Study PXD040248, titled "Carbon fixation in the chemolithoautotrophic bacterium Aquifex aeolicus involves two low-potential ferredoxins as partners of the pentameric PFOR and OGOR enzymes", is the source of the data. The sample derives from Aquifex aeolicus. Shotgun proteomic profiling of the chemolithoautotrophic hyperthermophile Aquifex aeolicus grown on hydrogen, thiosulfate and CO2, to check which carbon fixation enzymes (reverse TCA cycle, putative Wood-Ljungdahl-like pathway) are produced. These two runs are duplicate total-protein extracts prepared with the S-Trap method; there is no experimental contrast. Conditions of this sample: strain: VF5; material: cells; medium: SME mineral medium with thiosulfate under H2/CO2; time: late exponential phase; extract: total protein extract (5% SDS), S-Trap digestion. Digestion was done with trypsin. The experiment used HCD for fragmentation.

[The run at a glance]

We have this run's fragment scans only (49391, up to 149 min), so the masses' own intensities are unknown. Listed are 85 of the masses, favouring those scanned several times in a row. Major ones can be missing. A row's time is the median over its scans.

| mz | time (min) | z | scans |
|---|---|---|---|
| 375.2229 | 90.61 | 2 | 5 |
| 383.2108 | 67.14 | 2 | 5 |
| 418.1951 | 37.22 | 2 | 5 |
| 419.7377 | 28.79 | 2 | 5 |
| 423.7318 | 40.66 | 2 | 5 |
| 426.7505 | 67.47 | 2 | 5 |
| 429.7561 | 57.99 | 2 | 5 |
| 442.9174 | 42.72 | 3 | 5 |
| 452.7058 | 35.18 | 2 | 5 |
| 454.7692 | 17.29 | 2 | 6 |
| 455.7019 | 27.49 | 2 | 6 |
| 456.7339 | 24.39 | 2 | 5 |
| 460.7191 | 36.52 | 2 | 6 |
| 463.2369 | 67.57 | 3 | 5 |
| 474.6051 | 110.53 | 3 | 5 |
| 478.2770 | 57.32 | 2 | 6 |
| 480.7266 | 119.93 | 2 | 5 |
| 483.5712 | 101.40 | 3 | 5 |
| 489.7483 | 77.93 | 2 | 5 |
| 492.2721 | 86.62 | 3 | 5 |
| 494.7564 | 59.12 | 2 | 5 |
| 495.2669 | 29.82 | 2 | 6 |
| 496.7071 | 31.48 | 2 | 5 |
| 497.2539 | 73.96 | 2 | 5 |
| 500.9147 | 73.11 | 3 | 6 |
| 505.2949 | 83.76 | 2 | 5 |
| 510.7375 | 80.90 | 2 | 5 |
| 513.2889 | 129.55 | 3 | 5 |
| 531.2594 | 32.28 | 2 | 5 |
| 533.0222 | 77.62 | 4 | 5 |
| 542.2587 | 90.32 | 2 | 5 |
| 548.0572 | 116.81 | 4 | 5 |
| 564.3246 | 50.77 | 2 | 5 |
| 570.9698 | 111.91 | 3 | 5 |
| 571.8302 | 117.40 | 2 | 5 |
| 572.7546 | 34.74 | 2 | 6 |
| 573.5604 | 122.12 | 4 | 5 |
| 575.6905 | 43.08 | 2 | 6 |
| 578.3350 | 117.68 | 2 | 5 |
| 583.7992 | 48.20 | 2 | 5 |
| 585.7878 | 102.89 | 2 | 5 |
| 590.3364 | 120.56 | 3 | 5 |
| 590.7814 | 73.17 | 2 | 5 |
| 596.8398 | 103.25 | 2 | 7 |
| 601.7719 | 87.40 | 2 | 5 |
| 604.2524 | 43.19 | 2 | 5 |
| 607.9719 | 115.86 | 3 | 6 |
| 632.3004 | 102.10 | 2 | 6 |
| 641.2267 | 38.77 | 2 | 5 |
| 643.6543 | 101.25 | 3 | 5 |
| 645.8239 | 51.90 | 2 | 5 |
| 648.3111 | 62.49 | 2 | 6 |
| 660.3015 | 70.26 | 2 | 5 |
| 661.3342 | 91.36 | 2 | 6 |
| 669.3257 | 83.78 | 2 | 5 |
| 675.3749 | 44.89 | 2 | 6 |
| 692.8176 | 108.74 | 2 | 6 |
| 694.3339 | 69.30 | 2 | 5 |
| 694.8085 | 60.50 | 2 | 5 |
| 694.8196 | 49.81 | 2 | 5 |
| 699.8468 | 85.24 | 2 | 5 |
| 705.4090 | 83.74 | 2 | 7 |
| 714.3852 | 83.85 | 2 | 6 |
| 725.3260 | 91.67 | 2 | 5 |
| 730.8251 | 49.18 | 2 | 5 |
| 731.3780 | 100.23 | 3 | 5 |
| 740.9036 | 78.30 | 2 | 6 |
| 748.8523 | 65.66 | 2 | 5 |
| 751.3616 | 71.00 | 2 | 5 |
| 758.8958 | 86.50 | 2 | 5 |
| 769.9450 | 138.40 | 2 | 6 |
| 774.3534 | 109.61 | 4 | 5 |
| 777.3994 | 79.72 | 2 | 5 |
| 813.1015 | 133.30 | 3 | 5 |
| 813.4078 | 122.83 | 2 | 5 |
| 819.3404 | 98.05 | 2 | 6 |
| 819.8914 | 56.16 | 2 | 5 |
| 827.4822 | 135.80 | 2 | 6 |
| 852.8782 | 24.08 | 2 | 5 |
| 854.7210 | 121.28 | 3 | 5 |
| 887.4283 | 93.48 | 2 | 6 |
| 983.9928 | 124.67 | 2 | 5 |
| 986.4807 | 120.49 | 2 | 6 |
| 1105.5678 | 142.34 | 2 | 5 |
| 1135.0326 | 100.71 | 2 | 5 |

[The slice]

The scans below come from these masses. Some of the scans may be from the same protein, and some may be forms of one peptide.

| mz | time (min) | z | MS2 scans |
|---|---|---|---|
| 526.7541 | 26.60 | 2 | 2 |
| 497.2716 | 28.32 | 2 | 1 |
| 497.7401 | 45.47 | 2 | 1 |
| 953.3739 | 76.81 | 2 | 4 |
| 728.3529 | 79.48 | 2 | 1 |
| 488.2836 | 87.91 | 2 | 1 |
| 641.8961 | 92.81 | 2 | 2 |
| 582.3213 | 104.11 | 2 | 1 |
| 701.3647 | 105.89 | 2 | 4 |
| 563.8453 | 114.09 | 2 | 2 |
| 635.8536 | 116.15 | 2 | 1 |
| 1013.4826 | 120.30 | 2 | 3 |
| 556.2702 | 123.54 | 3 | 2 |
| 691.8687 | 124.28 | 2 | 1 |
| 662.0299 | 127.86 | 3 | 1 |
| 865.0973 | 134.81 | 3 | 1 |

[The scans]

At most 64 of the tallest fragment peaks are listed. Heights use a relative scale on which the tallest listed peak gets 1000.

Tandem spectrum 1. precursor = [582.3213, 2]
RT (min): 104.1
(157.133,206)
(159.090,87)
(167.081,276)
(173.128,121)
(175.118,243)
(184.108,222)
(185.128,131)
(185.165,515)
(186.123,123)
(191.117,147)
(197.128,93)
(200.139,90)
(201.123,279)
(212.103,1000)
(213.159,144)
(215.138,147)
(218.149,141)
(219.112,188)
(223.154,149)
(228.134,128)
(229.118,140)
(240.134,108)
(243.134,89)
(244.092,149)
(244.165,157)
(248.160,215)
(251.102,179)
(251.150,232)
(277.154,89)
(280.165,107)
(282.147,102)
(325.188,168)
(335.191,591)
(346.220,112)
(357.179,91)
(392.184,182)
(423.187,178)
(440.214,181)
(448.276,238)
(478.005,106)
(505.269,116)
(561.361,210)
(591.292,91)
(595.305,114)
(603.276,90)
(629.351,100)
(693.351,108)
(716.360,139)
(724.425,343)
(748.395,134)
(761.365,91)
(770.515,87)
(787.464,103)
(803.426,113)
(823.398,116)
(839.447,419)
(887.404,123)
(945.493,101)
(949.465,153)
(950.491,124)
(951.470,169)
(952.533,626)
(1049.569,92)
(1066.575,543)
Match: PNLDYLISTK - 0.99
Fragment ions:
m/z 173.128: int. IS-CO
m/z 184.108: a2
m/z 200.139: int. NL-CO
m/z 201.123: int. IS
m/z 212.103: b2
m/z 228.134: int. NL
m/z 229.118: int. LD
m/z 248.160: y2
m/z 277.154: int. YL
m/z 325.188: b3
m/z 335.191: y3
m/z 392.184: int. LDY
m/z 423.187: b4-NH3
m/z 440.214: b4
m/z 448.276: y4
m/z 505.269: int. LDYL
m/z 561.361: y5
m/z 603.276: b5
m/z 716.360: b6
m/z 724.425: y6
m/z 839.447: y7
m/z 952.533: y8
m/z 1066.575: y9

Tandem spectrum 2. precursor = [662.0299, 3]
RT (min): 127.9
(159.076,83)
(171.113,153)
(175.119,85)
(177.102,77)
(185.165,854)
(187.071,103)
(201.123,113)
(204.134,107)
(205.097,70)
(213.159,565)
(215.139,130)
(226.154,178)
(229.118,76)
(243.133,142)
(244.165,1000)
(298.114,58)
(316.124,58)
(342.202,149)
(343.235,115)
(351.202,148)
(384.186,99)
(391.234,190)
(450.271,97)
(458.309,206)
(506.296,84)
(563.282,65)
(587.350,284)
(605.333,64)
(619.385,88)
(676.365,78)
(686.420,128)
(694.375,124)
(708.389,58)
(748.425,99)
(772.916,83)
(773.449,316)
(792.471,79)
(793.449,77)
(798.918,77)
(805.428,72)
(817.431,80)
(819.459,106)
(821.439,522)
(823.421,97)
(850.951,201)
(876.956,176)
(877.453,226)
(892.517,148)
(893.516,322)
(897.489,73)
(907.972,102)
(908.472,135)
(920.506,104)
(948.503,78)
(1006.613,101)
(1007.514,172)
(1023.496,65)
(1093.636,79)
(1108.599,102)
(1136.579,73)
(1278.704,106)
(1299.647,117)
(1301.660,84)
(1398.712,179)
Match: VLEPPKEIEEAELYVPK as its M+1 isotope - 0.99
Fragment ions:
m/z 185.165: a2
m/z 213.159: b2
m/z 215.139: int. LE-CO
m/z 226.154: y2-H2O
m/z 243.133: int. LE
m/z 244.165: y2
m/z 342.202: b3
m/z 343.235: y3
m/z 506.296: y4
m/z 619.385: y5
m/z 694.375: int. PPKEIE
m/z 748.425: y6
m/z 772.916: y13++
m/z 793.449: b7
m/z 819.459: y7
m/z 821.439: y14++
m/z 876.956: y15-H2O++
m/z 877.453: y15-NH3++
m/z 948.503: y8
m/z 1301.660: y11-H2O

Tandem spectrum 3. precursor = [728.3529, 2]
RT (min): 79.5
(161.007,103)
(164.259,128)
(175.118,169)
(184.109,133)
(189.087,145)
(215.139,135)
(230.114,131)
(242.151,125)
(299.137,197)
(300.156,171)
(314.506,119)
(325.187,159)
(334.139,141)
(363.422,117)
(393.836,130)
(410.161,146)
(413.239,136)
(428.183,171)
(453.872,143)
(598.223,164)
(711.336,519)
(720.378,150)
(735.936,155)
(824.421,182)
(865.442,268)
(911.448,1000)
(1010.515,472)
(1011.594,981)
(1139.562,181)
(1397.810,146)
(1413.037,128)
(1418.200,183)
Match: AGTSEVSISQDFSK - 0.90
Fragment ions:
m/z 230.114: b3
m/z 299.137: b4-H2O
m/z 428.183: b5-H2O
m/z 711.336: y6
m/z 824.421: y7
m/z 911.448: y8
m/z 1010.515: y9
m/z 1139.562: y10

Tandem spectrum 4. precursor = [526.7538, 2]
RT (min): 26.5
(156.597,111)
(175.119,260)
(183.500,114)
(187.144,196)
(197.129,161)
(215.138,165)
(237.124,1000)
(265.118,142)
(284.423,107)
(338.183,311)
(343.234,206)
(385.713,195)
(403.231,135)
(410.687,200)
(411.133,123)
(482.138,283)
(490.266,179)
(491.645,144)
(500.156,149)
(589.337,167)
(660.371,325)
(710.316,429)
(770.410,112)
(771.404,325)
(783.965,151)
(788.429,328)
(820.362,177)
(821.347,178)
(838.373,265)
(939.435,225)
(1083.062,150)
Match: LTQNEEYR - 0.99
Fragment ions:
m/z 175.119: y1
m/z 187.144: a2
m/z 197.129: b2-H2O
m/z 215.138: b2
m/z 338.183: y2
m/z 410.687: y6-H2O++
m/z 710.316: y5
m/z 820.362: y6-H2O
m/z 821.347: y6-NH3
m/z 838.373: y6
m/z 939.435: y7

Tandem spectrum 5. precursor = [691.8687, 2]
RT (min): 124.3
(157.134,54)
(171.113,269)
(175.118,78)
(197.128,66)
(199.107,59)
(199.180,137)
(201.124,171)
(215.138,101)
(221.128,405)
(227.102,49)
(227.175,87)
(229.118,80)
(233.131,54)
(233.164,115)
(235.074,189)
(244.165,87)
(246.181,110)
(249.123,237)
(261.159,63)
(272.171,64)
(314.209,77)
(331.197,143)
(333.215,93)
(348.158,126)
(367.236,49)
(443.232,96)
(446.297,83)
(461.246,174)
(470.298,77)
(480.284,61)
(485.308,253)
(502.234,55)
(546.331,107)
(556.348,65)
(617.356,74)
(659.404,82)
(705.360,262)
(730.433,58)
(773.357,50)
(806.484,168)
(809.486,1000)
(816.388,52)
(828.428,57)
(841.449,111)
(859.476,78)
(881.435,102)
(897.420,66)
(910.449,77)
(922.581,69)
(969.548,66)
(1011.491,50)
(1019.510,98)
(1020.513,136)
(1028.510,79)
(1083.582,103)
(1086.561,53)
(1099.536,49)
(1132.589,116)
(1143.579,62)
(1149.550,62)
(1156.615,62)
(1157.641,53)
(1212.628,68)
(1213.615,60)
Match: VAENYFNVLSVK - 0.90
Fragment ions:
m/z 171.113: b2
m/z 246.181: y2
m/z 333.215: y3
m/z 446.297: y4
m/z 659.404: y6
m/z 806.484: y7
m/z 969.548: y8
m/z 1083.582: y9
m/z 1212.628: y10

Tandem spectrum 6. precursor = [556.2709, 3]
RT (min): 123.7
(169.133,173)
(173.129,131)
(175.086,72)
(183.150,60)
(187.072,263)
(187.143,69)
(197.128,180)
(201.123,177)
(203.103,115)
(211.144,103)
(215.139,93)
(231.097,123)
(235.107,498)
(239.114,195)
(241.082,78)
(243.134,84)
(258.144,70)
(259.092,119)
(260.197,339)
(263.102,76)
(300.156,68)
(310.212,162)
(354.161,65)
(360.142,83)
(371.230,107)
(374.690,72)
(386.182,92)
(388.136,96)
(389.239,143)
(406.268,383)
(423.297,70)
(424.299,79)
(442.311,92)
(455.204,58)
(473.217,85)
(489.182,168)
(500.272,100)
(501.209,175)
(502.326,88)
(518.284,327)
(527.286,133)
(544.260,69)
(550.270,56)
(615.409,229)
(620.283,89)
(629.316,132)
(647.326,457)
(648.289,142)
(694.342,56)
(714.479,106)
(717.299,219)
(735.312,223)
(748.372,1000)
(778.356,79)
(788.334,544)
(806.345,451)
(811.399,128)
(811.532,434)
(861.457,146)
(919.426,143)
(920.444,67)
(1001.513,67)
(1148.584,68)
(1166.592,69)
Match: unknown

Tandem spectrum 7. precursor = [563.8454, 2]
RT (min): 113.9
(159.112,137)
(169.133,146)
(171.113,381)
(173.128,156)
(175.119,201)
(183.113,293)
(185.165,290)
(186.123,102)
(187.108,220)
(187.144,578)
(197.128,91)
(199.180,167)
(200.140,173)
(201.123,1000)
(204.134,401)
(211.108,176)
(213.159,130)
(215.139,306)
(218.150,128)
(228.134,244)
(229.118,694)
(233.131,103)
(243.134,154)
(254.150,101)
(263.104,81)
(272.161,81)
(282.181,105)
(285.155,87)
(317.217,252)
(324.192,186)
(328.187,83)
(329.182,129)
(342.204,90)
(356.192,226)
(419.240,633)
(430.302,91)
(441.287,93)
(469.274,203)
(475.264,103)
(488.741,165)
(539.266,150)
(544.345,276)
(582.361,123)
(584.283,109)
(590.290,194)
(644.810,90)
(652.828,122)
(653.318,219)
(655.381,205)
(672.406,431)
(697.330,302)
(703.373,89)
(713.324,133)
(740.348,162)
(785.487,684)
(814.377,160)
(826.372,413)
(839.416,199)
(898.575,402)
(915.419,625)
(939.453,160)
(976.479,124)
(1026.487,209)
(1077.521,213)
Match: EVILQNIIGK - 0.99
Fragment ions:
m/z 186.123: y2-H2O
m/z 187.108: y2-NH3
m/z 201.123: a2
m/z 204.134: y2
m/z 211.108: b2-H2O
m/z 229.118: b2
m/z 317.217: y3
m/z 324.192: b3-H2O
m/z 342.204: b3
m/z 356.192: int. LQN
m/z 430.302: y4
m/z 469.274: int. ILQN
m/z 544.345: y5
m/z 655.381: y6-NH3
m/z 672.406: y6
m/z 785.487: y7
m/z 898.575: y8

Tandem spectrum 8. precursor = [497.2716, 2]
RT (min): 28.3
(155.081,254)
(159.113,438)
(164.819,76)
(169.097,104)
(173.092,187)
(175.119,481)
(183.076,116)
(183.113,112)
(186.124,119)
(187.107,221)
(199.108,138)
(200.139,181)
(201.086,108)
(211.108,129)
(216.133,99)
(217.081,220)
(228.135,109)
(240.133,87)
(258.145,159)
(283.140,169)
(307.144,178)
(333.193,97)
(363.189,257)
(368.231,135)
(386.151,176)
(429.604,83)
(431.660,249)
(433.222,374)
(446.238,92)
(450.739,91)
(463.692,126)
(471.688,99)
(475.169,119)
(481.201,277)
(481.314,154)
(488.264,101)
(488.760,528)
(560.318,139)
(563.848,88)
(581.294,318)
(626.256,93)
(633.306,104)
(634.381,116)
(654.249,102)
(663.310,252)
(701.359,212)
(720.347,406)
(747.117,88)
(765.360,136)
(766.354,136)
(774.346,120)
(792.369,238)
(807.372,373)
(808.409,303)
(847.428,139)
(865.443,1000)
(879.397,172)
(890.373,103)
Match: KGNLFASEK - 0.99
Fragment ions:
m/z 169.097: b2-NH3
m/z 186.124: b2
m/z 258.145: y2-H2O
m/z 283.140: b3-NH3
m/z 363.189: y3
m/z 433.222: y8++
m/z 446.238: int. NLFA
m/z 488.264: prec-H2O++
m/z 488.760: prec-NH3++
m/z 560.318: b5
m/z 581.294: y5
m/z 701.359: b7-NH3
m/z 808.409: y7
m/z 847.428: b8
m/z 865.443: y8

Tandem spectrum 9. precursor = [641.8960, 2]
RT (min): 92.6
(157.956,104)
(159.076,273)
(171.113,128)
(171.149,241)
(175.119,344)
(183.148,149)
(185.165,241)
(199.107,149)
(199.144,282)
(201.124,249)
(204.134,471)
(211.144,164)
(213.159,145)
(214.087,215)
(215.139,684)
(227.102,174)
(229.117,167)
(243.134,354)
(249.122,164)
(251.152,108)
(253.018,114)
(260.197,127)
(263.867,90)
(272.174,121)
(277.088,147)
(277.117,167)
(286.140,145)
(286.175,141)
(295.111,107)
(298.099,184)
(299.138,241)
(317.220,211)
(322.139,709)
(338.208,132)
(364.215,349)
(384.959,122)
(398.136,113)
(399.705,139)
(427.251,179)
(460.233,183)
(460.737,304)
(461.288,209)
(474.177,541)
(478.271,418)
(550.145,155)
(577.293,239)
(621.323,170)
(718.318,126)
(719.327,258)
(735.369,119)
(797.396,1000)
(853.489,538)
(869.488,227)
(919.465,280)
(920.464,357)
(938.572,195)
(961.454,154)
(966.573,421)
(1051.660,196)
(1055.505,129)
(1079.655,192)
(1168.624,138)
Match: unidentified

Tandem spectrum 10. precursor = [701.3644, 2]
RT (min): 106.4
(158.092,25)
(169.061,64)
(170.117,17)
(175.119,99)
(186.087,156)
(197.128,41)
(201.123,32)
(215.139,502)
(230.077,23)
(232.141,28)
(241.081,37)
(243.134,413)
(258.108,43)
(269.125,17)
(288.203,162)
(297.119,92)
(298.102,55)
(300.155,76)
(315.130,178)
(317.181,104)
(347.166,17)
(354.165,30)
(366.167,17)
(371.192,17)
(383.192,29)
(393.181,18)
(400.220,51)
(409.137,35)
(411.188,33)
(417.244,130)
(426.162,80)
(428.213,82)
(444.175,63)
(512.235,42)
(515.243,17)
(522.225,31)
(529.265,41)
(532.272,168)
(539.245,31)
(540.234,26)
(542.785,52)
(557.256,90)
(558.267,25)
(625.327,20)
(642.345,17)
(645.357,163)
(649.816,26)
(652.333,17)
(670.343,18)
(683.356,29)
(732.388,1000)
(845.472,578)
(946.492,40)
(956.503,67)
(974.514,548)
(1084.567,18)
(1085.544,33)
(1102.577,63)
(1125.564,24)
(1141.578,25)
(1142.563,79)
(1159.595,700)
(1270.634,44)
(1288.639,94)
Match: no reliable match

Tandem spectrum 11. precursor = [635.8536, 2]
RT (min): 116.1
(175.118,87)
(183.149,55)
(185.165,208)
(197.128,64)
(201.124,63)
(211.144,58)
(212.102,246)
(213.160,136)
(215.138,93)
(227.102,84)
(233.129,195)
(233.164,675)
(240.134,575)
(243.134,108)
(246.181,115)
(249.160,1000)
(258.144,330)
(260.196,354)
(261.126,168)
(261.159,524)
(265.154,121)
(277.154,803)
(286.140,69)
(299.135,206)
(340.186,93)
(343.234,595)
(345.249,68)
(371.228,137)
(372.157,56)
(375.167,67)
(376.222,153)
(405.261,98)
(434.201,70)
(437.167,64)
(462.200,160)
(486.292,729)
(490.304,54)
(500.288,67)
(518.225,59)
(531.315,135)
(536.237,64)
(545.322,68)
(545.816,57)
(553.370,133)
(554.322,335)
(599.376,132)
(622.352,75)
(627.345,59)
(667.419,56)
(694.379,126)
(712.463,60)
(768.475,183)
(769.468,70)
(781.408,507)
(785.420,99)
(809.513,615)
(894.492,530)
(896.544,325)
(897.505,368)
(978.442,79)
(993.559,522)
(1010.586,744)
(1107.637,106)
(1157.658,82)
Match: YPNSPLLPELK - 0.99
Fragment ions:
m/z 233.129: a2
m/z 260.196: y2
m/z 261.126: b2
m/z 299.135: int. PNS
m/z 340.186: int. LPE
m/z 371.228: y3-H2O
m/z 375.167: b3
m/z 405.261: y7++
m/z 434.201: a4
m/z 462.200: b4
m/z 486.292: y4
m/z 545.322: y10-H2O++
m/z 545.816: y10-NH3++
m/z 554.322: y10++
m/z 599.376: y5
m/z 622.352: int. PNSPLL
m/z 627.345: prec-NH3++
m/z 712.463: y6
m/z 785.420: b7
m/z 809.513: y7
m/z 896.544: y8
m/z 993.559: y9-NH3
m/z 1010.586: y9
m/z 1107.637: y10
Another precursor seems to contribute: YLVLSYGEVVK [z=2] - y2 246.181, b2 277.154, y3 345.249, b3 376.222, y5 531.315, y6 694.379, y7 781.408, y8 894.492

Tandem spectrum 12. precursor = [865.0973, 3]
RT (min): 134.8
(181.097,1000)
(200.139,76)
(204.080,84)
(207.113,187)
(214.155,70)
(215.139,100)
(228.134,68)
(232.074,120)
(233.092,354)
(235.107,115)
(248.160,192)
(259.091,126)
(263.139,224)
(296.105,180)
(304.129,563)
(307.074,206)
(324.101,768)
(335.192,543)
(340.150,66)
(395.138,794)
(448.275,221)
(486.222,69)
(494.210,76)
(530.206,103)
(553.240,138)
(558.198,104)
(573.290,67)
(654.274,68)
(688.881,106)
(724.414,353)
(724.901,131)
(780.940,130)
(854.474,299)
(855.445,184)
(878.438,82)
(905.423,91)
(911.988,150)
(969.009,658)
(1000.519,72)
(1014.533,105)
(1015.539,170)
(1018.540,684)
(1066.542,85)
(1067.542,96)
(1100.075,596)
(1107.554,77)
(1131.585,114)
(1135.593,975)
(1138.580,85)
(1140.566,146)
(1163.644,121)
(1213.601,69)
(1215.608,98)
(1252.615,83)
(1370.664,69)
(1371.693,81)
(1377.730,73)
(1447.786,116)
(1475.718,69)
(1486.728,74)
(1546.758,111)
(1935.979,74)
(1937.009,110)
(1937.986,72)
Compared with scan 1, this peptide measures about 1429.64 Da heavier. Recurring here: that scan's y2, y3 and y4.
Match: YC(+57.02)AYVNDFIAGRPNLDYLISTK - 0.99
Fragment ions:
m/z 200.139: int. NL-CO
m/z 204.080: int. C(+57.02)A-CO
m/z 207.113: int. AY-CO
m/z 228.134: int. NL
m/z 232.074: int. C(+57.02)A
m/z 235.107: int. AY
m/z 248.160: y2
m/z 263.139: int. YV
m/z 296.105: a2
m/z 324.101: b2
m/z 335.192: y3
m/z 395.138: b3
m/z 448.275: y4
m/z 530.206: a4
m/z 558.198: b4
m/z 688.881: y12++
m/z 780.940: y14++
m/z 854.474: y15++
m/z 911.988: y16++
m/z 969.009: y17++
m/z 1018.540: y18++
m/z 1100.075: y19++
m/z 1135.593: y20++
m/z 1215.608: y21++
m/z 1447.786: y13
m/z 1937.009: y17

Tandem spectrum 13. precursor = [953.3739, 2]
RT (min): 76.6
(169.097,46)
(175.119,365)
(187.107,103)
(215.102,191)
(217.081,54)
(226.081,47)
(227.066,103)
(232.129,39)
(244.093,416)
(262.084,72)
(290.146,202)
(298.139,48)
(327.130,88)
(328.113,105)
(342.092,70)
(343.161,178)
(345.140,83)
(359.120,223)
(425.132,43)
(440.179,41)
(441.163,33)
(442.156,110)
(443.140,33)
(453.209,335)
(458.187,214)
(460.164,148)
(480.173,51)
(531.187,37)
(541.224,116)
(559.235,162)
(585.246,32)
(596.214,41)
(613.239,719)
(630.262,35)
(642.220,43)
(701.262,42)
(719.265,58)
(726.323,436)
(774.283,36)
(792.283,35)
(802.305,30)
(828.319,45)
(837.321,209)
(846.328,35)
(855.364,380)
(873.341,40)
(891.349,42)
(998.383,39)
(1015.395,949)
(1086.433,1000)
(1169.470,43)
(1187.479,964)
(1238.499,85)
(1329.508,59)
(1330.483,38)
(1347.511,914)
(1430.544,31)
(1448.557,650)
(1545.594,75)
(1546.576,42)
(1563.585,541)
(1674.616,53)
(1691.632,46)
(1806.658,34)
Match: unknown

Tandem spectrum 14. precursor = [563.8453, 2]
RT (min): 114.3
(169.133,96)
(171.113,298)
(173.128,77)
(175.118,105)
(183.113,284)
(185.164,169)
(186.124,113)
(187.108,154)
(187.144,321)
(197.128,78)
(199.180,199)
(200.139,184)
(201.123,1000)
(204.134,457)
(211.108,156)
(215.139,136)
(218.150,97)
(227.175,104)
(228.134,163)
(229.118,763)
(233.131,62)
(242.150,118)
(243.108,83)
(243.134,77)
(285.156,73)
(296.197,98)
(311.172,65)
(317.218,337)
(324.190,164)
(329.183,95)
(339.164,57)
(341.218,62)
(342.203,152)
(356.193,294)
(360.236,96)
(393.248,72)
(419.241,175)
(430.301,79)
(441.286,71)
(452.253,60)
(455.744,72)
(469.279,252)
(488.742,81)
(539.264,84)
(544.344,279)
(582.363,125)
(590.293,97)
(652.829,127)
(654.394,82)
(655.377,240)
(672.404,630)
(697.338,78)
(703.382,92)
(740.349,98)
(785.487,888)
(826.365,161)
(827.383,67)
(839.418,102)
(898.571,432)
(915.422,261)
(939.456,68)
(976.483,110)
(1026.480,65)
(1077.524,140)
Same precursor as scan 7 and at about the same time. The peaks in common include that scan's b3, y2, y3, y4, y5, y6, y7 and y8.
Match: EVILQNIIGK - 0.99
Fragment ions:
m/z 171.113: int. IG
m/z 186.124: y2-H2O
m/z 187.108: y2-NH3
m/z 199.180: int. IL-CO
m/z 200.139: int. NI-CO
m/z 201.123: a2
m/z 204.134: y2
m/z 211.108: b2-H2O
m/z 227.175: int. IL
m/z 228.134: int. NI
m/z 229.118: b2
m/z 242.150: int. LQ
m/z 243.108: int. QN
m/z 317.218: y3
m/z 324.190: b3-H2O
m/z 341.218: int. NII
m/z 342.203: b3
m/z 356.193: int. LQN
m/z 393.248: y7++
m/z 430.301: y4
m/z 469.279: int. ILQN
m/z 544.344: y5
m/z 655.377: y6-NH3
m/z 672.404: y6
m/z 785.487: y7
m/z 898.571: y8

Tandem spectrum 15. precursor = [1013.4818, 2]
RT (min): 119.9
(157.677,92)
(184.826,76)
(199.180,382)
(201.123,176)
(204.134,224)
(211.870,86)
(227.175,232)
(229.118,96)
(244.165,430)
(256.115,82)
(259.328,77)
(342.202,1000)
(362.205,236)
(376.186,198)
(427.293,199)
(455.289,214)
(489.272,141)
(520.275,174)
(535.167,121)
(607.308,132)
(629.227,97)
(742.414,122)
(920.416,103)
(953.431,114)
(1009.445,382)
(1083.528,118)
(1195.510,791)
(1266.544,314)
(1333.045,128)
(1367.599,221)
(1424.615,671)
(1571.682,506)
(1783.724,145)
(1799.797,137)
Match: no peptide assigned

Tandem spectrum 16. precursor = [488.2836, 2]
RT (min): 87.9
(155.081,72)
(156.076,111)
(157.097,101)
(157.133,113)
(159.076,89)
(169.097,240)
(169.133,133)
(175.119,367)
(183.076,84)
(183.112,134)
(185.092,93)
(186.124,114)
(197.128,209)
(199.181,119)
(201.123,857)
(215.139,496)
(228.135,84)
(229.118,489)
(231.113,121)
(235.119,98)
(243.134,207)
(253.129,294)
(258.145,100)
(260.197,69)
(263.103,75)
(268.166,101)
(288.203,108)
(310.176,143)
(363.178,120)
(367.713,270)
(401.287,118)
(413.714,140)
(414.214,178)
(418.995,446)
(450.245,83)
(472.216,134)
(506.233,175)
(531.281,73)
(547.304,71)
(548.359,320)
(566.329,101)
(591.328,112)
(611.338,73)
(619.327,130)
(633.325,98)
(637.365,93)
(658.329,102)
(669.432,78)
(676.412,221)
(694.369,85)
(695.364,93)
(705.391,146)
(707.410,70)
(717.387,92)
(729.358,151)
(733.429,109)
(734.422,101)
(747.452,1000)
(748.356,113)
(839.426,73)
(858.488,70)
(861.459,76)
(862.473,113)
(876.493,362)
Match: VEAQFILR - 0.99
Fragment ions:
m/z 175.119: y1
m/z 201.123: a2
m/z 229.118: b2
m/z 288.203: y2
m/z 401.287: y3
m/z 548.359: y4
m/z 676.412: y5
m/z 747.452: y6
m/z 858.488: y7-H2O
m/z 876.493: y7

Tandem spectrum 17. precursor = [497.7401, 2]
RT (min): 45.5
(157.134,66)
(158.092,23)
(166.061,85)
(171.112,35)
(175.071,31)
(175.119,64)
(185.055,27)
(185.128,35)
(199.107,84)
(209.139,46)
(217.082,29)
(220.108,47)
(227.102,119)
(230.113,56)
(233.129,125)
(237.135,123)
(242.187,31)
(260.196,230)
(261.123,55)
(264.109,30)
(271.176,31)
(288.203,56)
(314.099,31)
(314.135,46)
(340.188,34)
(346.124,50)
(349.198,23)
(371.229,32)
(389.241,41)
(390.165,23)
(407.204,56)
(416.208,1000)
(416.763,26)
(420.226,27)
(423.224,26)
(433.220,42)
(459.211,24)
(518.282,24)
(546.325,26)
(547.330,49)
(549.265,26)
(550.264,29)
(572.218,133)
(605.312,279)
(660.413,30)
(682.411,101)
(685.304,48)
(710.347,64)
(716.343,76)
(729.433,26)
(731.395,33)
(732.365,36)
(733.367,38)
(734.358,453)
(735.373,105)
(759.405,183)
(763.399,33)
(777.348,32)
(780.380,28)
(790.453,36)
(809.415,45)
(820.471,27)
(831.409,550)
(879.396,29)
Match: YPESEELK - 0.99
Fragment ions:
m/z 199.107: int. PE-CO
m/z 217.082: int. ES
m/z 227.102: int. PE
m/z 233.129: a2
m/z 242.187: y2-H2O
m/z 260.196: y2
m/z 261.123: b2
m/z 314.135: int. PES
m/z 346.124: int. ESE
m/z 371.229: y3-H2O
m/z 389.241: y3
m/z 390.165: b3
m/z 407.204: y7-H2O++
m/z 416.208: y7++
m/z 459.211: int. SEEL
m/z 518.282: y4
m/z 572.218: int. PESEE
m/z 605.312: y5
m/z 685.304: int. PESEEL
m/z 716.343: y6-H2O
m/z 734.358: y6
m/z 831.409: y7

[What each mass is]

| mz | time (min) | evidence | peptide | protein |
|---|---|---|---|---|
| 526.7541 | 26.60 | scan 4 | LTQNEEYR | Tetratricopeptide repeat protein (O67796) |
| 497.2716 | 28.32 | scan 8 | KGNLFASEK | Tetratricopeptide repeat protein (O67796) |
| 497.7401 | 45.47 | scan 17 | YPESEELK | Tetratricopeptide repeat protein (O67796) |
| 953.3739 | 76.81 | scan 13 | unassigned | - |
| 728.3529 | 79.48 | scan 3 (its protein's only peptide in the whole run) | AGTSEVSISQDFSK | fliD (rests on one peptide) |
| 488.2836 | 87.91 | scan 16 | VEAQFILR | Tetratricopeptide repeat protein (O67796) |
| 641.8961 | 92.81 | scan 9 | unassigned | - |
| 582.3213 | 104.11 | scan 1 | PNLDYLISTK | Tetratricopeptide repeat protein (O67796) |
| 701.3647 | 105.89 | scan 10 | unassigned | - |
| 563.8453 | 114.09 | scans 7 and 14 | EVILQNIIGK | Tetratricopeptide repeat protein (O67796) |
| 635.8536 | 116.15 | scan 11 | YPNSPLLPELK | Tetratricopeptide repeat protein (O67796) |
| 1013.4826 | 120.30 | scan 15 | unassigned | - |
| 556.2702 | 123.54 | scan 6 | unassigned | - |
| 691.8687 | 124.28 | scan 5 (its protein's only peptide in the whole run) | VAENYFNVLSVK | Outer membrane efflux protein (O67158) (rests on one peptide) |
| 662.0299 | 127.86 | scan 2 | VLEPPKEIEEAELYVPK as its M+1 isotope | Tetratricopeptide repeat protein (O67796) |
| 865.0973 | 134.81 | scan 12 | YC(+57.02)AYVNDFIAGRPNLDYLISTK | Tetratricopeptide repeat protein (O67796) |

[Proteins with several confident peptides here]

- Scans 1, 2, 4, 7, 8, 11, 12, 14, 16 and 17: 9 peptides of Tetratricopeptide repeat protein (aq_1989, O67796). These scans cover residues 56-82, 104-112, 216-237, 523-530, 597-607, 621-628 and 729-736 of its 853 residues.